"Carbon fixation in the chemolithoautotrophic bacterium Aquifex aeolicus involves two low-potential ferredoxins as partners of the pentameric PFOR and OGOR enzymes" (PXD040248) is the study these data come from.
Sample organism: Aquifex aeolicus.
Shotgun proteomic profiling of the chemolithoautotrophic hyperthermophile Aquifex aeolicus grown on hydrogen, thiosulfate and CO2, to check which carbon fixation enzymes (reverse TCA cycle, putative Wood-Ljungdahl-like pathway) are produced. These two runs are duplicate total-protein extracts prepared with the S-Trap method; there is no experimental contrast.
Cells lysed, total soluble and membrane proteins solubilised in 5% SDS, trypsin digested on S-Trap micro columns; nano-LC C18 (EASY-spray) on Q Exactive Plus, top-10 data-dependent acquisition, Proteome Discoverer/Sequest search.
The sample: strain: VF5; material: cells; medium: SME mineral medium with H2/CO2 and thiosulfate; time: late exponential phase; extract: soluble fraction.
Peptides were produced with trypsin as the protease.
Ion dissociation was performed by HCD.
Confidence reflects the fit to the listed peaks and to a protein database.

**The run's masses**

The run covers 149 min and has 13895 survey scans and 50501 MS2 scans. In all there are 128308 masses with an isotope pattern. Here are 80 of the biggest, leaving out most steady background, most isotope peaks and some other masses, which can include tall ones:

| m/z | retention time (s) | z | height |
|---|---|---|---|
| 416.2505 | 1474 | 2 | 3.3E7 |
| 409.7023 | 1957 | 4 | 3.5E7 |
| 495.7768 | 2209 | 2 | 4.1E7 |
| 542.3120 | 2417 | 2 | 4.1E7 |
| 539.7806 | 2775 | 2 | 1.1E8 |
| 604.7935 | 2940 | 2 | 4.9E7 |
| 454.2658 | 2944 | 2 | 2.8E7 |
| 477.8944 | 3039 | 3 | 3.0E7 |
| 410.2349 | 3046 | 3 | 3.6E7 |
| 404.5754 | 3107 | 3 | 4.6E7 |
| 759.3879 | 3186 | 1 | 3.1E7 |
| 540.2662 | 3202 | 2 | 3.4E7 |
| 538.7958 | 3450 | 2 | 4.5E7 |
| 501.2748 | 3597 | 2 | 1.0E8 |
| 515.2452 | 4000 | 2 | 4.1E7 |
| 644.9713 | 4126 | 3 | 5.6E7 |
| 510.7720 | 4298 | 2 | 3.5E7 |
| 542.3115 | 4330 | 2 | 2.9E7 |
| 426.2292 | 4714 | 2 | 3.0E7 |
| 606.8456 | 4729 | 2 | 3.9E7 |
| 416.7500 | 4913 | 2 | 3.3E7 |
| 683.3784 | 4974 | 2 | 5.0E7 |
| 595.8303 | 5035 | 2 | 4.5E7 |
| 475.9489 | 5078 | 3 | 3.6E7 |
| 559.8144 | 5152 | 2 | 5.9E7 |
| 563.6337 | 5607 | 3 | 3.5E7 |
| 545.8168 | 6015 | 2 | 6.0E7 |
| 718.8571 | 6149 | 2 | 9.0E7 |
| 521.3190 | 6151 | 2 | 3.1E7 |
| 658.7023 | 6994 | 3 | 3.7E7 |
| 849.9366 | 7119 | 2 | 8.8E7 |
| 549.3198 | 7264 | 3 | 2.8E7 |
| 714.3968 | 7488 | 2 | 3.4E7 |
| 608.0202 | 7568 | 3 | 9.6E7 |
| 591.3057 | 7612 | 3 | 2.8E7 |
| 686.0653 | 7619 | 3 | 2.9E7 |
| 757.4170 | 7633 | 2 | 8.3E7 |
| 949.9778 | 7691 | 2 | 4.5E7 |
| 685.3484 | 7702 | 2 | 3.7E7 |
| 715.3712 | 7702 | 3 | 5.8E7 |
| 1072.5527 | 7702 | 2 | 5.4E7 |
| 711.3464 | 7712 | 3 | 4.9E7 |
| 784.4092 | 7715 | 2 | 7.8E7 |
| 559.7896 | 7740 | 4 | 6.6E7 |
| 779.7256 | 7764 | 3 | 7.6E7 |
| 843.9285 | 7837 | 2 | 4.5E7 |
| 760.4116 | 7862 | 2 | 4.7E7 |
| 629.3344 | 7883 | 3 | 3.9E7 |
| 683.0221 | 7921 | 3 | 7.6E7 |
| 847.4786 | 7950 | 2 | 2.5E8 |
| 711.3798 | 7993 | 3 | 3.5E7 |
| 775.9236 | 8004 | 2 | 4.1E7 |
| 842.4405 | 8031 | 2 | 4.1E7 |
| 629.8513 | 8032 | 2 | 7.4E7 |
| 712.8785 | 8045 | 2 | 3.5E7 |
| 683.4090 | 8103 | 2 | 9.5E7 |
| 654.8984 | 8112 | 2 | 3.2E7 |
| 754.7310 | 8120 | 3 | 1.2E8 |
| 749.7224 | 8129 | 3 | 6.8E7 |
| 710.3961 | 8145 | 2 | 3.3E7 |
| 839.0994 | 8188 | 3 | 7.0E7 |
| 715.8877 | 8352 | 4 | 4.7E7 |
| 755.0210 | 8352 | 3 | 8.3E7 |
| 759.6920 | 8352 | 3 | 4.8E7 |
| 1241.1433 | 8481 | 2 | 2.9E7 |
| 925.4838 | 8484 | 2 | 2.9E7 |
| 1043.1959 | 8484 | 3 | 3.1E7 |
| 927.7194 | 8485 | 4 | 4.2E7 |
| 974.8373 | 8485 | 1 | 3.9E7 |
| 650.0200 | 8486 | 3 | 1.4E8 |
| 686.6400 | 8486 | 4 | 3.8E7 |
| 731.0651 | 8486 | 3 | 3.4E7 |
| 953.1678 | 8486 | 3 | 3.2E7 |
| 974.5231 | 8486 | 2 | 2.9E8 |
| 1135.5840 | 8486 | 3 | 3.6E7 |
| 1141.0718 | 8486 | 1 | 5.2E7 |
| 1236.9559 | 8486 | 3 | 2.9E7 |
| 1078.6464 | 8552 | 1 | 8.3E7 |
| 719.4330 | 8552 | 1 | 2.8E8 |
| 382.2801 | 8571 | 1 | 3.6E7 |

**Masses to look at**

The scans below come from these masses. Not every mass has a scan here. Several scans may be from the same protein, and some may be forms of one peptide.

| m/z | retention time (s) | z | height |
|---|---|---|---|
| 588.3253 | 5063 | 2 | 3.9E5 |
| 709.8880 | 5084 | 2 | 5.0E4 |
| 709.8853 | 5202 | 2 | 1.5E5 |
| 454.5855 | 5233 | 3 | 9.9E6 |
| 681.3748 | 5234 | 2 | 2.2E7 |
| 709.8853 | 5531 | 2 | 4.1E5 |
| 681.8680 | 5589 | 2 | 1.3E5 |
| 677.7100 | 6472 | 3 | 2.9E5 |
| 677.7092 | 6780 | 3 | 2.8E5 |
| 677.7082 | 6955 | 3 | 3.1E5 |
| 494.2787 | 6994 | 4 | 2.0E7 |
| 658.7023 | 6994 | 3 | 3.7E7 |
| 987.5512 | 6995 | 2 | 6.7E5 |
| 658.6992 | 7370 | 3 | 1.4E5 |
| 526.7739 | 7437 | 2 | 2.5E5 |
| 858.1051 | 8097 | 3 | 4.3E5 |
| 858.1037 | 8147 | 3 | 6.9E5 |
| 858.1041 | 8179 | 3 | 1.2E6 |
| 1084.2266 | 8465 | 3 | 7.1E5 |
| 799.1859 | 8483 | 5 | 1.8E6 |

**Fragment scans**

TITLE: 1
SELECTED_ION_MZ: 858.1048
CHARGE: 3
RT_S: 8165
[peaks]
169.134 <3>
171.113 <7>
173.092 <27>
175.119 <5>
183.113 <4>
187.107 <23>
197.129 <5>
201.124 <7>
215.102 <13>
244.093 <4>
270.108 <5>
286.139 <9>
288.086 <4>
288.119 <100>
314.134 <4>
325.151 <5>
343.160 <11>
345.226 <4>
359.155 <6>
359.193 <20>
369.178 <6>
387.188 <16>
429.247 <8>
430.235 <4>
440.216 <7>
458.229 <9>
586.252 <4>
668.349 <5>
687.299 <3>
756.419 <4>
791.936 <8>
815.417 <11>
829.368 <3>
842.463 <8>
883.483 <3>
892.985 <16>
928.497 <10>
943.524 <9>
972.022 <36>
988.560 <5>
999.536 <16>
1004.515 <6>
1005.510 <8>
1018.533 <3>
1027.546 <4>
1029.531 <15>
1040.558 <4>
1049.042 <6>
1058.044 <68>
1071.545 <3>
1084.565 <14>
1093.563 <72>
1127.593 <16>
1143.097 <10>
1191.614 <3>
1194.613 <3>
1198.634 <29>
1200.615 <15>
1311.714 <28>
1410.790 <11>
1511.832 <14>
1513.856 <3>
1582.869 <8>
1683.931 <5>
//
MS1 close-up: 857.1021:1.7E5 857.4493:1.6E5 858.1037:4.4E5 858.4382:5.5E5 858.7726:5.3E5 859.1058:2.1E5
Proposed sequence: TADVAGDGTTTATVLAQAIFH[+57.0215]EGLR
Confidence: tentative
Other candidates: TADVAGDGTTTATVLAQAIFHE[+57.0215]GLR - speculative
Positional isomers that this scan does not fully resolve.
Assignments under the best match:
| m/z | ion |
|---|---|
| 171.113 | VA internal |
| 173.092 | b2 |
| 175.119 | y1 |
| 183.113 | TV-H2O internal |
| 187.107 | DV-CO internal |
| 201.124 | TV internal |
| 215.102 | DV internal |
| 244.093 | AGD internal |
| 270.108 | b3-H2O |
| 286.139 | ADV internal |
| 288.119 | b3 |
| 343.160 | DVAG internal |
| 345.226 | y3 |
| 359.193 | a4 |
| 369.178 | b4-H2O |
| 387.188 | b4 |
| 440.216 | b5-H2O |
| 458.229 | b5 |
| 668.349 | y5 |
| 687.299 | b8 |
| 756.419 | y13++ |
| 791.936 | y14++ |
| 815.417 | y6 |
| 842.463 | y15++ |
| 892.985 | y16++ |
| 928.497 | y7 |
| 972.022 | y18++ |
| 999.536 | y8 |
| 1029.531 | y19++ |
| 1049.042 | y20-H2O++ |
| 1058.044 | y20++ |
| 1084.565 | y21-H2O++ |
| 1093.563 | y21++ |
| 1127.593 | y9 |
| 1143.097 | y22++ |
| 1191.614 | y23-H2O++ |
| 1198.634 | y10 |
| 1200.615 | y23++ |
| 1311.714 | y11 |
| 1410.790 | y12 |
| 1511.832 | y13 |
| 1582.869 | y14 |
| 1683.931 | y15 |

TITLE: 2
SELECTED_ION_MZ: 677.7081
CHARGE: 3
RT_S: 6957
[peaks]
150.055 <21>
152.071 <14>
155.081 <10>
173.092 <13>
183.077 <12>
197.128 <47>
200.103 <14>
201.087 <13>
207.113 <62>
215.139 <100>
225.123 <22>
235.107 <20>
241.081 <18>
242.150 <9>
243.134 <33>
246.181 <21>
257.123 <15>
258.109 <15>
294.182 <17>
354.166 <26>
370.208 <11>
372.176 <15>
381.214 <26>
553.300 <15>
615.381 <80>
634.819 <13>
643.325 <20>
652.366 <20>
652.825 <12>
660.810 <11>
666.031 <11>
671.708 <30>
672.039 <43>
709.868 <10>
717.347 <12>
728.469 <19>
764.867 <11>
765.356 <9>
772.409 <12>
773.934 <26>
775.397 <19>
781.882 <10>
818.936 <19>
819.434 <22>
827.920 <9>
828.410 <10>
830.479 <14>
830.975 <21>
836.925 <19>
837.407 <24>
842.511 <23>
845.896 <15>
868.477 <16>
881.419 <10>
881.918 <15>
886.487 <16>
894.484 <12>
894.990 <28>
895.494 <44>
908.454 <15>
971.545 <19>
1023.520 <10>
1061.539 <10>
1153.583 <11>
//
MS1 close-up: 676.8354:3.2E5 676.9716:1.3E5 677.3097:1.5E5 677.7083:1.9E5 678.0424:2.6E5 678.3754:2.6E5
Proposed sequence: EIELKD[+57.0215]KFENIGAQLVK
Confidence: speculative
Other candidates: EIELKDK[+57.0215]FENIGAQLVK - speculative; EIELK[+57.0215]DKFENIGAQLVK - speculative
Positional isomers that this scan does not fully resolve.
Assignments under the best match:
| m/z | ion |
|---|---|
| 200.103 | AQ internal |
| 215.139 | a2 |
| 225.123 | b2-H2O |
| 242.150 | QL internal |
| 243.134 | b2 |
| 246.181 | y2 |
| 257.123 | GAQ internal |
| 354.166 | b3-H2O |
| 370.208 | IGAQ internal |
| 372.176 | b3 |
| 615.381 | y6 |
| 643.325 | b10-H2O++ |
| 671.708 | precursor-H2O+++ |
| 672.039 | precursor-NH3+++ |
| 728.469 | y7 |
| 773.934 | y13++ |
| 827.920 | b14-H2O++ |
| 828.410 | b14-NH3++ |
| 830.479 | y14++ |
| 830.975 | y14++ isotope |
| 836.925 | b14++ |
| 842.511 | y8 |
| 886.487 | y15-NH3++ |
| 894.990 | y15++ |
| 895.494 | b7-H2O |
| 971.545 | y9 |

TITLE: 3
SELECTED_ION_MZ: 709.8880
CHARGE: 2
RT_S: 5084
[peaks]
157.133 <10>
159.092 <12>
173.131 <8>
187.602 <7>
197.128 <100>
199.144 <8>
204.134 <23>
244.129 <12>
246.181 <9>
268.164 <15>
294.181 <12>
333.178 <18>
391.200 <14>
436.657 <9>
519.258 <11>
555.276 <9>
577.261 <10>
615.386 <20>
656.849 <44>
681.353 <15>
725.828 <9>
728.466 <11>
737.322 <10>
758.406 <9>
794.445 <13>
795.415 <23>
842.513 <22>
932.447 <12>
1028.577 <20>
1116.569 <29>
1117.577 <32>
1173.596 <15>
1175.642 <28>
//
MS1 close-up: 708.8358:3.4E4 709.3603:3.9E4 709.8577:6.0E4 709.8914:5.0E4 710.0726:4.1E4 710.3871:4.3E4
Proposed sequence: DKFE[+57.0215]NIGAQLVK
Confidence: good
Assignments:
| m/z | ion |
|---|---|
| 244.129 | b2 |
| 246.181 | y2 |
| 391.200 | b3 |
| 577.261 | b4 |
| 615.386 | y6 |
| 728.466 | y7 |
| 842.513 | y8 |
| 932.447 | b8 |
| 1028.577 | y9 |
| 1173.596 | b10 |
| 1175.642 | y10 |

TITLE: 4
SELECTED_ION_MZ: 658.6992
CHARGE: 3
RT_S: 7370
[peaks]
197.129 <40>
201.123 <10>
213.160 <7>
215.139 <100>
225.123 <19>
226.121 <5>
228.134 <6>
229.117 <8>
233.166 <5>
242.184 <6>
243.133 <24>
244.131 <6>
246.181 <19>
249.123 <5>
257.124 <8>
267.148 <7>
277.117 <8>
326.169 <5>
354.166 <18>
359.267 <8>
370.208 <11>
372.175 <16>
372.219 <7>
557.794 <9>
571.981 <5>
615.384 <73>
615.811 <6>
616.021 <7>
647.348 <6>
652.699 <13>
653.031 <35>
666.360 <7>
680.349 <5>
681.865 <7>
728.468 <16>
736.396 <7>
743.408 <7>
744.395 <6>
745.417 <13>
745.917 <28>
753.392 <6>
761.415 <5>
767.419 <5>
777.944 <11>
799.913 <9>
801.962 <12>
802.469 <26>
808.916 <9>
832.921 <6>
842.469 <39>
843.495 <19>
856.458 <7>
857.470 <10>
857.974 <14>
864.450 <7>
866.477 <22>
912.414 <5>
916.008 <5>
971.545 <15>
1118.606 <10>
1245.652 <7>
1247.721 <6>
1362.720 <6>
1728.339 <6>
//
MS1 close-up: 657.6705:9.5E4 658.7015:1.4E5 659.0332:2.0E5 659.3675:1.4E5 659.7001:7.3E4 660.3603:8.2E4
Relative to scan 3, this peptide measures about 555.31 Da heavier. The peaks in common include that scan's y2, y6 and y7.
Proposed sequence: EIELKDKFENIGAQLVK
Confidence: firm
Assignments:
| m/z | ion |
|---|---|
| 213.160 | LV internal |
| 215.139 | a2 |
| 225.123 | b2-H2O |
| 228.134 | NI internal |
| 242.184 | LK internal |
| 243.133 | b2 |
| 246.181 | y2 |
| 249.123 | FE-CO internal |
| 257.124 | GAQ internal |
| 277.117 | FE internal |
| 354.166 | b3-H2O |
| 359.267 | y3 |
| 370.208 | IGAQ internal |
| 372.175 | b3 |
| 557.794 | b9-H2O++ |
| 615.384 | y6 |
| 652.699 | precursor-H2O+++ |
| 653.031 | precursor-NH3+++ |
| 680.349 | b11++ |
| 728.468 | y7 |
| 744.395 | b13++ |
| 745.417 | y13++ |
| 799.913 | b14-NH3++ |
| 801.962 | y14++ |
| 856.458 | b15-NH3++ |
| 857.470 | y15-H2O++ |
| 857.974 | y15-NH3++ |
| 866.477 | y15++ |
| 971.545 | y9 |
| 1118.606 | y10 |

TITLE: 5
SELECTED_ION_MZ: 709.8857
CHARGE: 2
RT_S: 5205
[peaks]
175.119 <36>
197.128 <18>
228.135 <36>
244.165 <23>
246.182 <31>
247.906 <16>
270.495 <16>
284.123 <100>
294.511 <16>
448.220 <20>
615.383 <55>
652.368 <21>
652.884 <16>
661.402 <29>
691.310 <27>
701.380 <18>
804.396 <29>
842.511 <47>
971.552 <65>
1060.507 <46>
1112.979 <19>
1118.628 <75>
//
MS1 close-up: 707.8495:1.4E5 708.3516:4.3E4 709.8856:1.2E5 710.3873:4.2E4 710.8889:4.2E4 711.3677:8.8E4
Proposed sequence: [+57.0215]-DKFENIGAQLVK
Confidence: tentative
Other candidates: D[+57.0215]KFENIGAQLVK - speculative; DK[+57.0215]FENIGAQLVK - speculative
Positional isomers that this scan does not fully resolve.
Assignments under the best match:
| m/z | ion |
|---|---|
| 228.135 | NI internal |
| 246.182 | y2 |
| 284.123 | b2-NH3 |
| 448.220 | b3 |
| 615.383 | y6 |
| 691.310 | b5 |
| 701.380 | precursor-NH3++ |
| 804.396 | b6 |
| 842.511 | y8 |
| 971.552 | y9 |
| 1060.507 | b9 |
| 1118.628 | y10 |

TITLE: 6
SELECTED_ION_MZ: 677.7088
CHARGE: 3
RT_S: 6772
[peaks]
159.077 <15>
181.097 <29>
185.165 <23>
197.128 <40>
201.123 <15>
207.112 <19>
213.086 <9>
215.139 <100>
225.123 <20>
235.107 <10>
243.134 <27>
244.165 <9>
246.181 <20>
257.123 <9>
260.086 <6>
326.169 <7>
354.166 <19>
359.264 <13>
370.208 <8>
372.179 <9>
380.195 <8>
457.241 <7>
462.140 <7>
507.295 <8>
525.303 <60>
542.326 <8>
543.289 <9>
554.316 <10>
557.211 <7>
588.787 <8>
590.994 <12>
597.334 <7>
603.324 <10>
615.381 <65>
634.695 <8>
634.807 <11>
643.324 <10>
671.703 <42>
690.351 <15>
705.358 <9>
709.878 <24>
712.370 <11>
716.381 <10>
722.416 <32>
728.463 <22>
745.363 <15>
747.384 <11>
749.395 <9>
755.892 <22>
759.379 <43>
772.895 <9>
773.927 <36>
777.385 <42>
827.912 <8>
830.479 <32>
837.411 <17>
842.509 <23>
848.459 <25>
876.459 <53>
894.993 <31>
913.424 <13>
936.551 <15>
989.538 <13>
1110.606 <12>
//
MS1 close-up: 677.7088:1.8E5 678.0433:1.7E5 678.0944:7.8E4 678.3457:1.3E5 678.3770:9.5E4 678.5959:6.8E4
Proposed sequence: EIELKD[+57.0215]KFENIGAQLVK
Confidence: speculative
Other candidates: EIELKDKFE[+57.0215]NIGAQLVK - speculative; EIELKDK[+57.0215]FENIGAQLVK - speculative
Positional isomers that this scan does not fully resolve.
Assignments under the best match:
| m/z | ion |
|---|---|
| 215.139 | a2 |
| 225.123 | b2-H2O |
| 243.134 | b2 |
| 244.165 | y4++ |
| 246.181 | y2 |
| 257.123 | GAQ internal |
| 354.166 | b3-H2O |
| 359.264 | y3 |
| 370.208 | IGAQ internal |
| 372.179 | b3 |
| 542.326 | LKD[+57.0215]K internal |
| 615.381 | y6 |
| 634.695 | y16+++ |
| 643.324 | b10-H2O++ |
| 671.703 | precursor-H2O+++ |
| 709.878 | y12++ |
| 728.463 | y7 |
| 772.895 | b13++ |
| 773.927 | y13++ |
| 827.912 | b14-H2O++ |
| 830.479 | y14++ |
| 842.509 | y8 |
| 894.993 | y15++ |

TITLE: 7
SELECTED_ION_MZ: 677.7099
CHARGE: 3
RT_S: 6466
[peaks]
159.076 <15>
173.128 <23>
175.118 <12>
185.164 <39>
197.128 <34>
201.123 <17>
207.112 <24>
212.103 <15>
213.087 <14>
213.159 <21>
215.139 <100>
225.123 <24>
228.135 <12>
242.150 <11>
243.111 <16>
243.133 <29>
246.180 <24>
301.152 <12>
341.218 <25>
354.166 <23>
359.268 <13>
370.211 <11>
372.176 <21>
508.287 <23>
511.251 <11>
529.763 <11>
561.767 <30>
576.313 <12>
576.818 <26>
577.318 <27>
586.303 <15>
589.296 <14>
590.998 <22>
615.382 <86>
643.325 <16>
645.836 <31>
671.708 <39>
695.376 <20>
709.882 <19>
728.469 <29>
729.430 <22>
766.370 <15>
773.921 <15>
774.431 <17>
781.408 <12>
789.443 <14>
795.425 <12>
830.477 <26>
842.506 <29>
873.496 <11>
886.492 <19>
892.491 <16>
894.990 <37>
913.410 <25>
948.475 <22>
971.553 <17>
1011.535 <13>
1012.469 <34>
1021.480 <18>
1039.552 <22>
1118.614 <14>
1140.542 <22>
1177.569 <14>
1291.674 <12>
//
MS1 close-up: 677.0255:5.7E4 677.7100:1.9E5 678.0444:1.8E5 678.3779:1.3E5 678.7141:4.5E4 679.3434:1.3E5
Against scan 4, the neutral mass is about 57.03 Da heavier. Shared peaks include scan 4's b2, b3, y2, y3, y6, y7, y9 and y10. Moved by the same mass, divided by the ion's charge: that scan's y13++ to 773.921, y14++ to 830.477, y15++ to 894.990.
Proposed sequence: EIELKD[+57.0215]KFENIGAQLVK
Confidence: tentative
Other candidates: EIELKDK[+57.0215]FENIGAQLVK - speculative
Positional isomers that this scan does not fully resolve.
Assignments under the best match:
| m/z | ion |
|---|---|
| 185.164 | LV-CO internal |
| 213.159 | LV internal |
| 215.139 | a2 |
| 225.123 | b2-H2O |
| 228.135 | NI internal |
| 242.150 | QL internal |
| 243.133 | b2 |
| 246.180 | y2 |
| 301.152 | KD[+57.0215] internal |
| 341.218 | QLV internal |
| 354.166 | b3-H2O |
| 359.268 | y3 |
| 372.176 | b3 |
| 576.313 | KD[+57.0215]KF internal |
| 586.303 | b9-H2O++ |
| 615.382 | y6 |
| 643.325 | b10-H2O++ |
| 671.708 | precursor-H2O+++ |
| 709.882 | y12++ |
| 728.469 | y7 |
| 773.921 | y13++ |
| 830.477 | y14++ |
| 842.506 | y8 |
| 886.492 | y15-NH3++ |
| 894.990 | y15++ |
| 971.553 | y9 |
| 1118.614 | y10 |

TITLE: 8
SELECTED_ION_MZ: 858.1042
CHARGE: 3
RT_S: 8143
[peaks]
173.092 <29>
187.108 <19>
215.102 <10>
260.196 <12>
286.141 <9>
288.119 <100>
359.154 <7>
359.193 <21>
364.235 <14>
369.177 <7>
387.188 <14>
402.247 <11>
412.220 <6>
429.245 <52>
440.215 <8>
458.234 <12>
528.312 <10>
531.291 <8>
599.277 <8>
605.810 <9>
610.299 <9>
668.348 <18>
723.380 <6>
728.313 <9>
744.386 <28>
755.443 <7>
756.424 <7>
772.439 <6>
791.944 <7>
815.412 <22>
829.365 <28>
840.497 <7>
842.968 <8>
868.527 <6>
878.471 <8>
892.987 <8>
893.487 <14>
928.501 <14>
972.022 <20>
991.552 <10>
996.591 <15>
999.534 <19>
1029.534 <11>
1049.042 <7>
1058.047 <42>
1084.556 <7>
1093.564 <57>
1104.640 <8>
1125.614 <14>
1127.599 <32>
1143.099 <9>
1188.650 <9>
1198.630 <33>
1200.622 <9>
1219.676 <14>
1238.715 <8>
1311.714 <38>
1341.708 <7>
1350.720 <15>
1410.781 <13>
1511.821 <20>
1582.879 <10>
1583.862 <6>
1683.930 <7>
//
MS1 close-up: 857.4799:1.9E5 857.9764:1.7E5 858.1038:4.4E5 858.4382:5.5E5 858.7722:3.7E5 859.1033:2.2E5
Proposed sequence: TADVAGDGTTTATVLAQAIFHE[+57.0215]GLR
Confidence: speculative
Assignments:
| m/z | ion |
|---|---|
| 173.092 | b2 |
| 187.108 | DV-CO internal |
| 215.102 | DV internal |
| 286.141 | ADV internal |
| 288.119 | b3 |
| 359.193 | a4 |
| 369.177 | b4-H2O |
| 387.188 | b4 |
| 440.215 | b5-H2O |
| 531.291 | y4 |
| 668.348 | y5 |
| 756.424 | y13++ |
| 791.944 | y14++ |
| 815.412 | y6 |
| 892.987 | y16++ |
| 893.487 | y16++ isotope |
| 928.501 | y7 |
| 972.022 | y18++ |
| 999.534 | y8 |
| 1029.534 | y19++ |
| 1049.042 | y20-H2O++ |
| 1058.047 | y20++ |
| 1084.556 | y21-H2O++ |
| 1093.564 | y21++ |
| 1127.599 | y9 |
| 1143.099 | y22++ |
| 1198.630 | y10 |
| 1200.622 | y23++ |
| 1311.714 | y11 |
| 1410.781 | y12 |
| 1511.821 | y13 |
| 1582.879 | y14 |
| 1683.930 | y15 |

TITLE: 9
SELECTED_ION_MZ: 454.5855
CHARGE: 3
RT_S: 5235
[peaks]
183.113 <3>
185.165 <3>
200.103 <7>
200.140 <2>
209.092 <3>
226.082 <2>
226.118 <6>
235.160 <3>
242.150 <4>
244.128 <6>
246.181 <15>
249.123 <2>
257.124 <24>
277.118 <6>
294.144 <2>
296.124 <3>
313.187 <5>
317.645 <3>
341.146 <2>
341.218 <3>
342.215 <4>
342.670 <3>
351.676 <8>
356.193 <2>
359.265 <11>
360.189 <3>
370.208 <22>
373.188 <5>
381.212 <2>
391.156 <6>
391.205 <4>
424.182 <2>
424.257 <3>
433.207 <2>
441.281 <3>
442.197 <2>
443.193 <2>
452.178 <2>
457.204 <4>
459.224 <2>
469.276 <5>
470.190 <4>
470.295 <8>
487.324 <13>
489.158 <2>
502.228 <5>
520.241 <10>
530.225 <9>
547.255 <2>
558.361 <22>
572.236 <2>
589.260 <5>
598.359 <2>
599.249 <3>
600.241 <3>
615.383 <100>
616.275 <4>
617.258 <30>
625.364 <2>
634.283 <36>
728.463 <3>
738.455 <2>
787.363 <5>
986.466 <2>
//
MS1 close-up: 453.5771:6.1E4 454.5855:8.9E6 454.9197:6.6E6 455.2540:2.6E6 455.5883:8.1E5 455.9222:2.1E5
Relative to scan 3, the neutral mass is about 57.03 Da lighter. Recurring here: that scan's b2, y2, y6 and y7. Shifted by that mass: scan 3's b4 to 520.241.
Proposed sequence: DKFENIGAQLVK
Confidence: firm
Assignments:
| m/z | ion |
|---|---|
| 200.103 | AQ internal |
| 226.118 | b2-H2O |
| 242.150 | QL internal |
| 244.128 | b2 |
| 246.181 | y2 |
| 249.123 | FE-CO internal |
| 257.124 | GAQ internal |
| 277.118 | FE internal |
| 313.187 | AQL internal |
| 317.645 | b5++ |
| 341.218 | QLV internal |
| 356.193 | NIGA internal |
| 359.265 | y3 |
| 370.208 | IGAQ internal |
| 373.188 | b3-H2O |
| 470.295 | y4-NH3 |
| 487.324 | y4 |
| 502.228 | b4-H2O |
| 520.241 | b4 |
| 558.361 | y5 |
| 598.359 | y6-NH3 |
| 615.383 | y6 |
| 616.275 | b5-H2O |
| 617.258 | b5-NH3 |
| 634.283 | b5 |
| 728.463 | y7 |
| 787.363 | b7-NH3 |
| 986.466 | b9-NH3 |

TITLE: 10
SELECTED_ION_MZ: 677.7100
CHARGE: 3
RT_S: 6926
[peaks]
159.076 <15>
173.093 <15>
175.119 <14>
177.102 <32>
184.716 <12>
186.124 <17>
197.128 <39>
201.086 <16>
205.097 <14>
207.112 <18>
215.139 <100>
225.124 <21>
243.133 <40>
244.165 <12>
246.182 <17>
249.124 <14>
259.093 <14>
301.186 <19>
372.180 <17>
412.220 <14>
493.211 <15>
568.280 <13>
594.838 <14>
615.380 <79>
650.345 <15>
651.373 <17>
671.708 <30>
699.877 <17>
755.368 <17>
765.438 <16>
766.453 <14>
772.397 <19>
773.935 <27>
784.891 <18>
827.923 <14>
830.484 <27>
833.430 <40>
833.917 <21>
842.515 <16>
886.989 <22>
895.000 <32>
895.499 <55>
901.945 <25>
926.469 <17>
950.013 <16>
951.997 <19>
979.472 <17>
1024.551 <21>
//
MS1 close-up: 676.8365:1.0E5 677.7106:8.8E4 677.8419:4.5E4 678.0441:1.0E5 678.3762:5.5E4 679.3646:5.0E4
Proposed sequence: EIELKD[+57.0215]KFENIGAQLVK
Confidence: speculative
Other candidates: EIELKDKFE[+57.0215]NIGAQLVK - speculative; EIELKDK[+57.0215]FENIGAQLVK - speculative; EIELK[+57.0215]DKFENIGAQLVK - speculative
Positional isomers that this scan does not fully resolve.
Assignments under the best match:
| m/z | ion |
|---|---|
| 215.139 | a2 |
| 225.124 | b2-H2O |
| 243.133 | b2 |
| 244.165 | y4++ |
| 246.182 | y2 |
| 372.180 | b3 |
| 615.380 | y6 |
| 671.708 | precursor-H2O+++ |
| 699.877 | b11-H2O++ |
| 773.935 | y13++ |
| 827.923 | b14-H2O++ |
| 830.484 | y14++ |
| 842.515 | y8 |
| 895.000 | y15++ |
| 895.499 | b7-H2O |

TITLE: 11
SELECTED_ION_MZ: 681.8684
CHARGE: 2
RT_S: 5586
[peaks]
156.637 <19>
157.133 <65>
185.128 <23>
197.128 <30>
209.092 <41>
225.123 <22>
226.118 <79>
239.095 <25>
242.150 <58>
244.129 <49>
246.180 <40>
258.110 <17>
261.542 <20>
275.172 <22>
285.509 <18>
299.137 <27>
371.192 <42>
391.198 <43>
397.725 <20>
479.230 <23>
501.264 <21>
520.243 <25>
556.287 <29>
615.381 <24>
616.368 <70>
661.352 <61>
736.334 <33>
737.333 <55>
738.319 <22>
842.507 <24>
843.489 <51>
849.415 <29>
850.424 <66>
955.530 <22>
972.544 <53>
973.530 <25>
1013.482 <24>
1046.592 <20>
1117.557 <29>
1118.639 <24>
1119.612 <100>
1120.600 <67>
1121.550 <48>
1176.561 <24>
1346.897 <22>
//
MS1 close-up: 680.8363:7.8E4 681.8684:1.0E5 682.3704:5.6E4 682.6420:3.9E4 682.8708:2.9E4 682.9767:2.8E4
Proposed sequence: DKFENIGAQ[+0.9840]LVK
Confidence: speculative
Other candidates: DKFEN[+0.9840]IGAQLVK - speculative
Positional isomers that this scan does not fully resolve.
Assignments under the best match:
| m/z | ion |
|---|---|
| 226.118 | b2-H2O |
| 242.150 | IGA internal |
| 244.129 | b2 |
| 246.180 | y2 |
| 258.110 | GAQ[+0.9840] internal |
| 371.192 | IGAQ[+0.9840] internal |
| 391.198 | b3 |
| 520.243 | b4 |
| 616.368 | y6 |
| 843.489 | y8 |
| 972.544 | y9 |
| 1117.557 | b10 |
| 1119.612 | y10 |

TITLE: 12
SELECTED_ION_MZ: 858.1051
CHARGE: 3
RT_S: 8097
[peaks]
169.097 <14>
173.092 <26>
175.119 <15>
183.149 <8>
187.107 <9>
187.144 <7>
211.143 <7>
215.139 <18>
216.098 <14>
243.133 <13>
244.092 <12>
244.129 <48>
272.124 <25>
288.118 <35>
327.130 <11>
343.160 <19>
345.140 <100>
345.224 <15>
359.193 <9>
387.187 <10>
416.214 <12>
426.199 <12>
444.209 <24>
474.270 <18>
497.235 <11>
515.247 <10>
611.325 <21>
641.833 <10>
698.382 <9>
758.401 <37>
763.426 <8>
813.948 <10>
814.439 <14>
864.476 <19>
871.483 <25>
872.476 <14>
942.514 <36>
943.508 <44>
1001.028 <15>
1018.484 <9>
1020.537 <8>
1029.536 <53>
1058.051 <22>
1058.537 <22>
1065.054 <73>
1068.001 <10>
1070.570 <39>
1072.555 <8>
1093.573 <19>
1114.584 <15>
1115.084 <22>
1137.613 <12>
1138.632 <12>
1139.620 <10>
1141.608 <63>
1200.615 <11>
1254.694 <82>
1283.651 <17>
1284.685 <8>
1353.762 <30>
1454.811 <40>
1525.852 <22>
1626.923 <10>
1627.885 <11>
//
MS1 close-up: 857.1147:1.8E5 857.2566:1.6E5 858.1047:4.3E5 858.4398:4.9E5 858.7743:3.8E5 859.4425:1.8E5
Proposed sequence: TAD[+57.0215]VAGDGTTTATVLAQAIFHEGLR
Confidence: fair
Assignments:
| m/z | ion |
|---|---|
| 173.092 | b2 |
| 175.119 | y1 |
| 216.098 | AD[+57.0215]-CO internal |
| 244.092 | AD[+57.0215] internal |
| 244.129 | D[+57.0215]V-CO internal |
| 272.124 | D[+57.0215]V internal |
| 327.130 | b3-H2O |
| 343.160 | AD[+57.0215]V internal |
| 345.140 | b3 |
| 345.224 | y3 |
| 416.214 | a4 |
| 426.199 | b4-H2O |
| 444.209 | b4 |
| 474.270 | y4 |
| 497.235 | b5-H2O |
| 515.247 | b5 |
| 611.325 | y5 |
| 758.401 | y6 |
| 763.426 | y14++ |
| 813.948 | y15++ |
| 864.476 | y16++ |
| 871.483 | y7 |
| 942.514 | y8 |
| 943.508 | y18++ |
| 1001.028 | y19++ |
| 1020.537 | y20-H2O++ |
| 1029.536 | y20++ |
| 1065.054 | y21++ |
| 1070.570 | y9 |
| 1114.584 | y22++ |
| 1115.084 | y22++ isotope |
| 1141.608 | y10 |
| 1200.615 | y23++ |
| 1254.694 | y11 |
| 1353.762 | y12 |
| 1454.811 | y13 |
| 1525.852 | y14 |

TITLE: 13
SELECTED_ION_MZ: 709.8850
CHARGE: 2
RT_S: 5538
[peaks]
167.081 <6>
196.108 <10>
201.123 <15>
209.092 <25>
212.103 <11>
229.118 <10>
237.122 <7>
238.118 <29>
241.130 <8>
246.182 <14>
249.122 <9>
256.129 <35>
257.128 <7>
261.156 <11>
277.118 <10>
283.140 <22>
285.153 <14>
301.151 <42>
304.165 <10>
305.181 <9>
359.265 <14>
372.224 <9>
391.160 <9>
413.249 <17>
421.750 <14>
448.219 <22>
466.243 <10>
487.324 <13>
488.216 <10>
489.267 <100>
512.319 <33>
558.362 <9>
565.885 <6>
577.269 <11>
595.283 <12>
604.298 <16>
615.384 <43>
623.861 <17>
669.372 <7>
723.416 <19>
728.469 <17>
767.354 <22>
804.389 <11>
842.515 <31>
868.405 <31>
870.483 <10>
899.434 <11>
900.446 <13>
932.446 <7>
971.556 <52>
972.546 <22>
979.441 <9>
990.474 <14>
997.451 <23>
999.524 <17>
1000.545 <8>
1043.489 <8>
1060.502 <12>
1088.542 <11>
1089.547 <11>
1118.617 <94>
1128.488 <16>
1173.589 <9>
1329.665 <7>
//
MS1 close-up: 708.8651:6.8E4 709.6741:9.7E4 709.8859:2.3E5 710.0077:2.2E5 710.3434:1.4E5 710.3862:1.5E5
The same precursor as scan 3, but 8 min later. A modification may sit on another residue here, which would move the fragments between the two sites. Shared peaks include scan 3's b4, b8, b10, y2, y6, y7 and y8.
Proposed sequence: [+57.0215]-DKFENIGAQLVK
Confidence: fair
Other candidates: D[+57.0215]KFENIGAQLVK - speculative
Positional isomers that this scan does not fully resolve.
Assignments under the best match:
| m/z | ion |
|---|---|
| 246.182 | y2 |
| 249.122 | FE-CO internal |
| 277.118 | FE internal |
| 283.140 | b2-H2O |
| 285.153 | NIG internal |
| 301.151 | b2 |
| 359.265 | y3 |
| 391.160 | FEN internal |
| 413.249 | y8-NH3++ |
| 448.219 | b3 |
| 487.324 | y4 |
| 558.362 | y5 |
| 577.269 | b4 |
| 615.384 | y6 |
| 623.861 | y11++ |
| 728.469 | y7 |
| 804.389 | b6 |
| 842.515 | y8 |
| 932.446 | b8 |
| 971.556 | y9 |
| 1043.489 | b9-NH3 |
| 1060.502 | b9 |
| 1118.617 | y10 |
| 1173.589 | b10 |

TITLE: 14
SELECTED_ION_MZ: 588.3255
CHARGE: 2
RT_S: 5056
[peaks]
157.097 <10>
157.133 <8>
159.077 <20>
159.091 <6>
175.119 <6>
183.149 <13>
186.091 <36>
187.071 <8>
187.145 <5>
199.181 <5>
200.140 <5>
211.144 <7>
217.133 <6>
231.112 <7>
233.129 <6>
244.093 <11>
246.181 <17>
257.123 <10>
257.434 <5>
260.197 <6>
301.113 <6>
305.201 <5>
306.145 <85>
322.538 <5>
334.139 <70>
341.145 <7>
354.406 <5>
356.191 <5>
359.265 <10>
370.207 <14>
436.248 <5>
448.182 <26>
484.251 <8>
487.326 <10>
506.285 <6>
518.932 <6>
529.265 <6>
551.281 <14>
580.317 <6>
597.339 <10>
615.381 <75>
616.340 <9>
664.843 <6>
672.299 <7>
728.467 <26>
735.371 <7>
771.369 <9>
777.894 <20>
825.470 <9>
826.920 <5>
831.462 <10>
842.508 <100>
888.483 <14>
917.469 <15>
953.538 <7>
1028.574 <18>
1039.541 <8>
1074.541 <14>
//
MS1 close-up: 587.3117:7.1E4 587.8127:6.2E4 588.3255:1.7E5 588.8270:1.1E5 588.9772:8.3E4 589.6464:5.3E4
Relative to scan 9, the neutral mass is about 186.10 Da lighter. Recurring here: scan 9's y2, y3, y4, y6 and y7. Moved by the same mass: scan 9's b4 to 334.139 (b2 here), b5 to 448.182 (b3 here).
Proposed sequence: FE[+57.0215]NIGAQLVK
Confidence: fair
Other candidates: [+57.0215]-FENIGAQLVK - speculative
Positional isomers that this scan does not fully resolve.
Assignments under the best match:
| m/z | ion |
|---|---|
| 246.181 | y2 |
| 257.123 | GAQ internal |
| 301.113 | E[+57.0215]N internal |
| 306.145 | a2 |
| 334.139 | b2 |
| 356.191 | NIGA internal |
| 359.265 | y3 |
| 370.207 | IGAQ internal |
| 448.182 | b3 |
| 487.326 | y4 |
| 615.381 | y6 |
| 672.299 | b6-NH3 |
| 728.467 | y7 |
| 842.508 | y8 |
| 1028.574 | y9 |

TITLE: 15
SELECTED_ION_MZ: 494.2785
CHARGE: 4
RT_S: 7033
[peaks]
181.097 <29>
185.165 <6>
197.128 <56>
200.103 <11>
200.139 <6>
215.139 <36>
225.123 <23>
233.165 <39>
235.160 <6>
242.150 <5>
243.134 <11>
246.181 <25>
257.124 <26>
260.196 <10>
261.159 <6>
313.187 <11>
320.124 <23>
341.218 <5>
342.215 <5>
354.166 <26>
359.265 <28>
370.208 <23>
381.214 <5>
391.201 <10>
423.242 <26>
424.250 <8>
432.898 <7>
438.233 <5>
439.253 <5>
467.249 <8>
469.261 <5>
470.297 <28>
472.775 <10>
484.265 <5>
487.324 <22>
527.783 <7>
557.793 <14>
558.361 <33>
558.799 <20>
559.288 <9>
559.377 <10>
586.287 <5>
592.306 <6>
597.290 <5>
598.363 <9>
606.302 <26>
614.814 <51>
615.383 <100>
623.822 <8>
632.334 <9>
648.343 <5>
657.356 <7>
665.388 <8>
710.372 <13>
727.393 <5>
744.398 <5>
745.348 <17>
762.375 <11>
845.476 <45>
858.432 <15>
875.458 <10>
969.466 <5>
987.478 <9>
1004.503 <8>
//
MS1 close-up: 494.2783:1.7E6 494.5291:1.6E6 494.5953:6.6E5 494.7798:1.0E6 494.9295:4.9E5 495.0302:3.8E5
The same neutral mass as scan 4, in a different charge state, but 6 min earlier. The peaks in common include that scan's b2, b13++, y2, y3 and y6.
Proposed sequence: EIELKDKFENIGAQLVK
Confidence: good
Assignments:
| m/z | ion |
|---|---|
| 200.103 | AQ internal |
| 215.139 | a2 |
| 225.123 | b2-H2O |
| 242.150 | QL internal |
| 243.134 | b2 |
| 246.181 | y2 |
| 257.124 | GAQ internal |
| 313.187 | AQL internal |
| 341.218 | QLV internal |
| 354.166 | b3-H2O |
| 359.265 | y3 |
| 370.208 | IGAQ internal |
| 467.249 | b4-H2O |
| 470.297 | y4-NH3 |
| 487.324 | y4 |
| 557.793 | b9-H2O++ |
| 558.361 | y5 |
| 614.814 | b10-H2O++ |
| 615.383 | y6 |
| 623.822 | b10++ |
| 710.372 | b6-H2O |
| 744.398 | b13++ |

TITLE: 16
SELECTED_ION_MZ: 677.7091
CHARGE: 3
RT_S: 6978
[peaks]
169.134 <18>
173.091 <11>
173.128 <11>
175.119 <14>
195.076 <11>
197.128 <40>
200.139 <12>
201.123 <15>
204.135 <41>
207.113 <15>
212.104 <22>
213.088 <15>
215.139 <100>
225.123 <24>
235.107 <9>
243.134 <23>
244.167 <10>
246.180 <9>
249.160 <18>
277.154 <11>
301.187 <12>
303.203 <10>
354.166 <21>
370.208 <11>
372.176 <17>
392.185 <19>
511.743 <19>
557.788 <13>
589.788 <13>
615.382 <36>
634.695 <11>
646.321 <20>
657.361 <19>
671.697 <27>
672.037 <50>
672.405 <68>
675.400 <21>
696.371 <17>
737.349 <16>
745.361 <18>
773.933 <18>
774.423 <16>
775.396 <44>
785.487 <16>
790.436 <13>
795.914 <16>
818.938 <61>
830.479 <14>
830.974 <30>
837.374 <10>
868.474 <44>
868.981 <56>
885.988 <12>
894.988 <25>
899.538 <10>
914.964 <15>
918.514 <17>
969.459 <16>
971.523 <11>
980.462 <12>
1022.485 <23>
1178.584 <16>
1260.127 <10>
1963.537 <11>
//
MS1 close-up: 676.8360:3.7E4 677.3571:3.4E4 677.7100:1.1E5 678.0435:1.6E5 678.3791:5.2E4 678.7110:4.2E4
Proposed sequence: no reliable match

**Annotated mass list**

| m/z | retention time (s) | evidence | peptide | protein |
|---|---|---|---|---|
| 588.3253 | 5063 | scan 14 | FE[+57.0215]NIGAQLVK (site uncertain) | groEL |
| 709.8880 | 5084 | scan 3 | DKFE[+57.0215]NIGAQLVK | groEL |
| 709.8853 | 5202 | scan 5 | [+57.0215]-DKFENIGAQLVK (only a guess) | groEL, if the peptide is right |
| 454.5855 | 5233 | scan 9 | DKFENIGAQLVK | groEL |
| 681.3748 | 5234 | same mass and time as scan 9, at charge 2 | DKFENIGAQLVK | groEL |
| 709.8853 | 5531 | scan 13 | [+57.0215]-DKFENIGAQLVK (site uncertain) | groEL |
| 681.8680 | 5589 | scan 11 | DKFENIGAQ[+0.9840]LVK (only a guess) | groEL, if the peptide is right |
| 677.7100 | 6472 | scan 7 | EIELKD[+57.0215]KFENIGAQLVK (uncertain) | groEL, if the peptide is right |
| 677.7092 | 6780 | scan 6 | EIELKD[+57.0215]KFENIGAQLVK (only a guess) | groEL, if the peptide is right |
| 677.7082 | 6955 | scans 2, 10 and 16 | EIELKD[+57.0215]KFENIGAQLVK (only a guess) | groEL, if the peptide is right |
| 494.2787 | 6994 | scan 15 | EIELKDKFENIGAQLVK | groEL |
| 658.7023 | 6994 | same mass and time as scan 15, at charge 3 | EIELKDKFENIGAQLVK | groEL |
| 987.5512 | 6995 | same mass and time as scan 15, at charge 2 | EIELKDKFENIGAQLVK | groEL |
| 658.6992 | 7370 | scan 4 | EIELKDKFENIGAQLVK | groEL |
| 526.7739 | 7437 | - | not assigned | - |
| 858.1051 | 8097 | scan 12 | TAD[+57.0215]VAGDGTTTATVLAQAIFHEGLR (uncertain) | groEL, if the peptide is right |
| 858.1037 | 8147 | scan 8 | TADVAGDGTTTATVLAQAIFHE[+57.0215]GLR (only a guess) | groEL, if the peptide is right |
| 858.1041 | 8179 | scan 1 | TADVAGDGTTTATVLAQAIFH[+57.0215]EGLR (only a guess) | groEL, if the peptide is right |
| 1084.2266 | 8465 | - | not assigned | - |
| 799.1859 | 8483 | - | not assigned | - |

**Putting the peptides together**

- Scans 3, 4, 9, 13, 14 and 15: 3 peptides of Chaperonin GroEL (groEL, O67943). These scans cover residues 59-75 of its 545 residues. Scans 1, 2, 5, 6, 7, 8, 10, 11 and 12 may belong here too.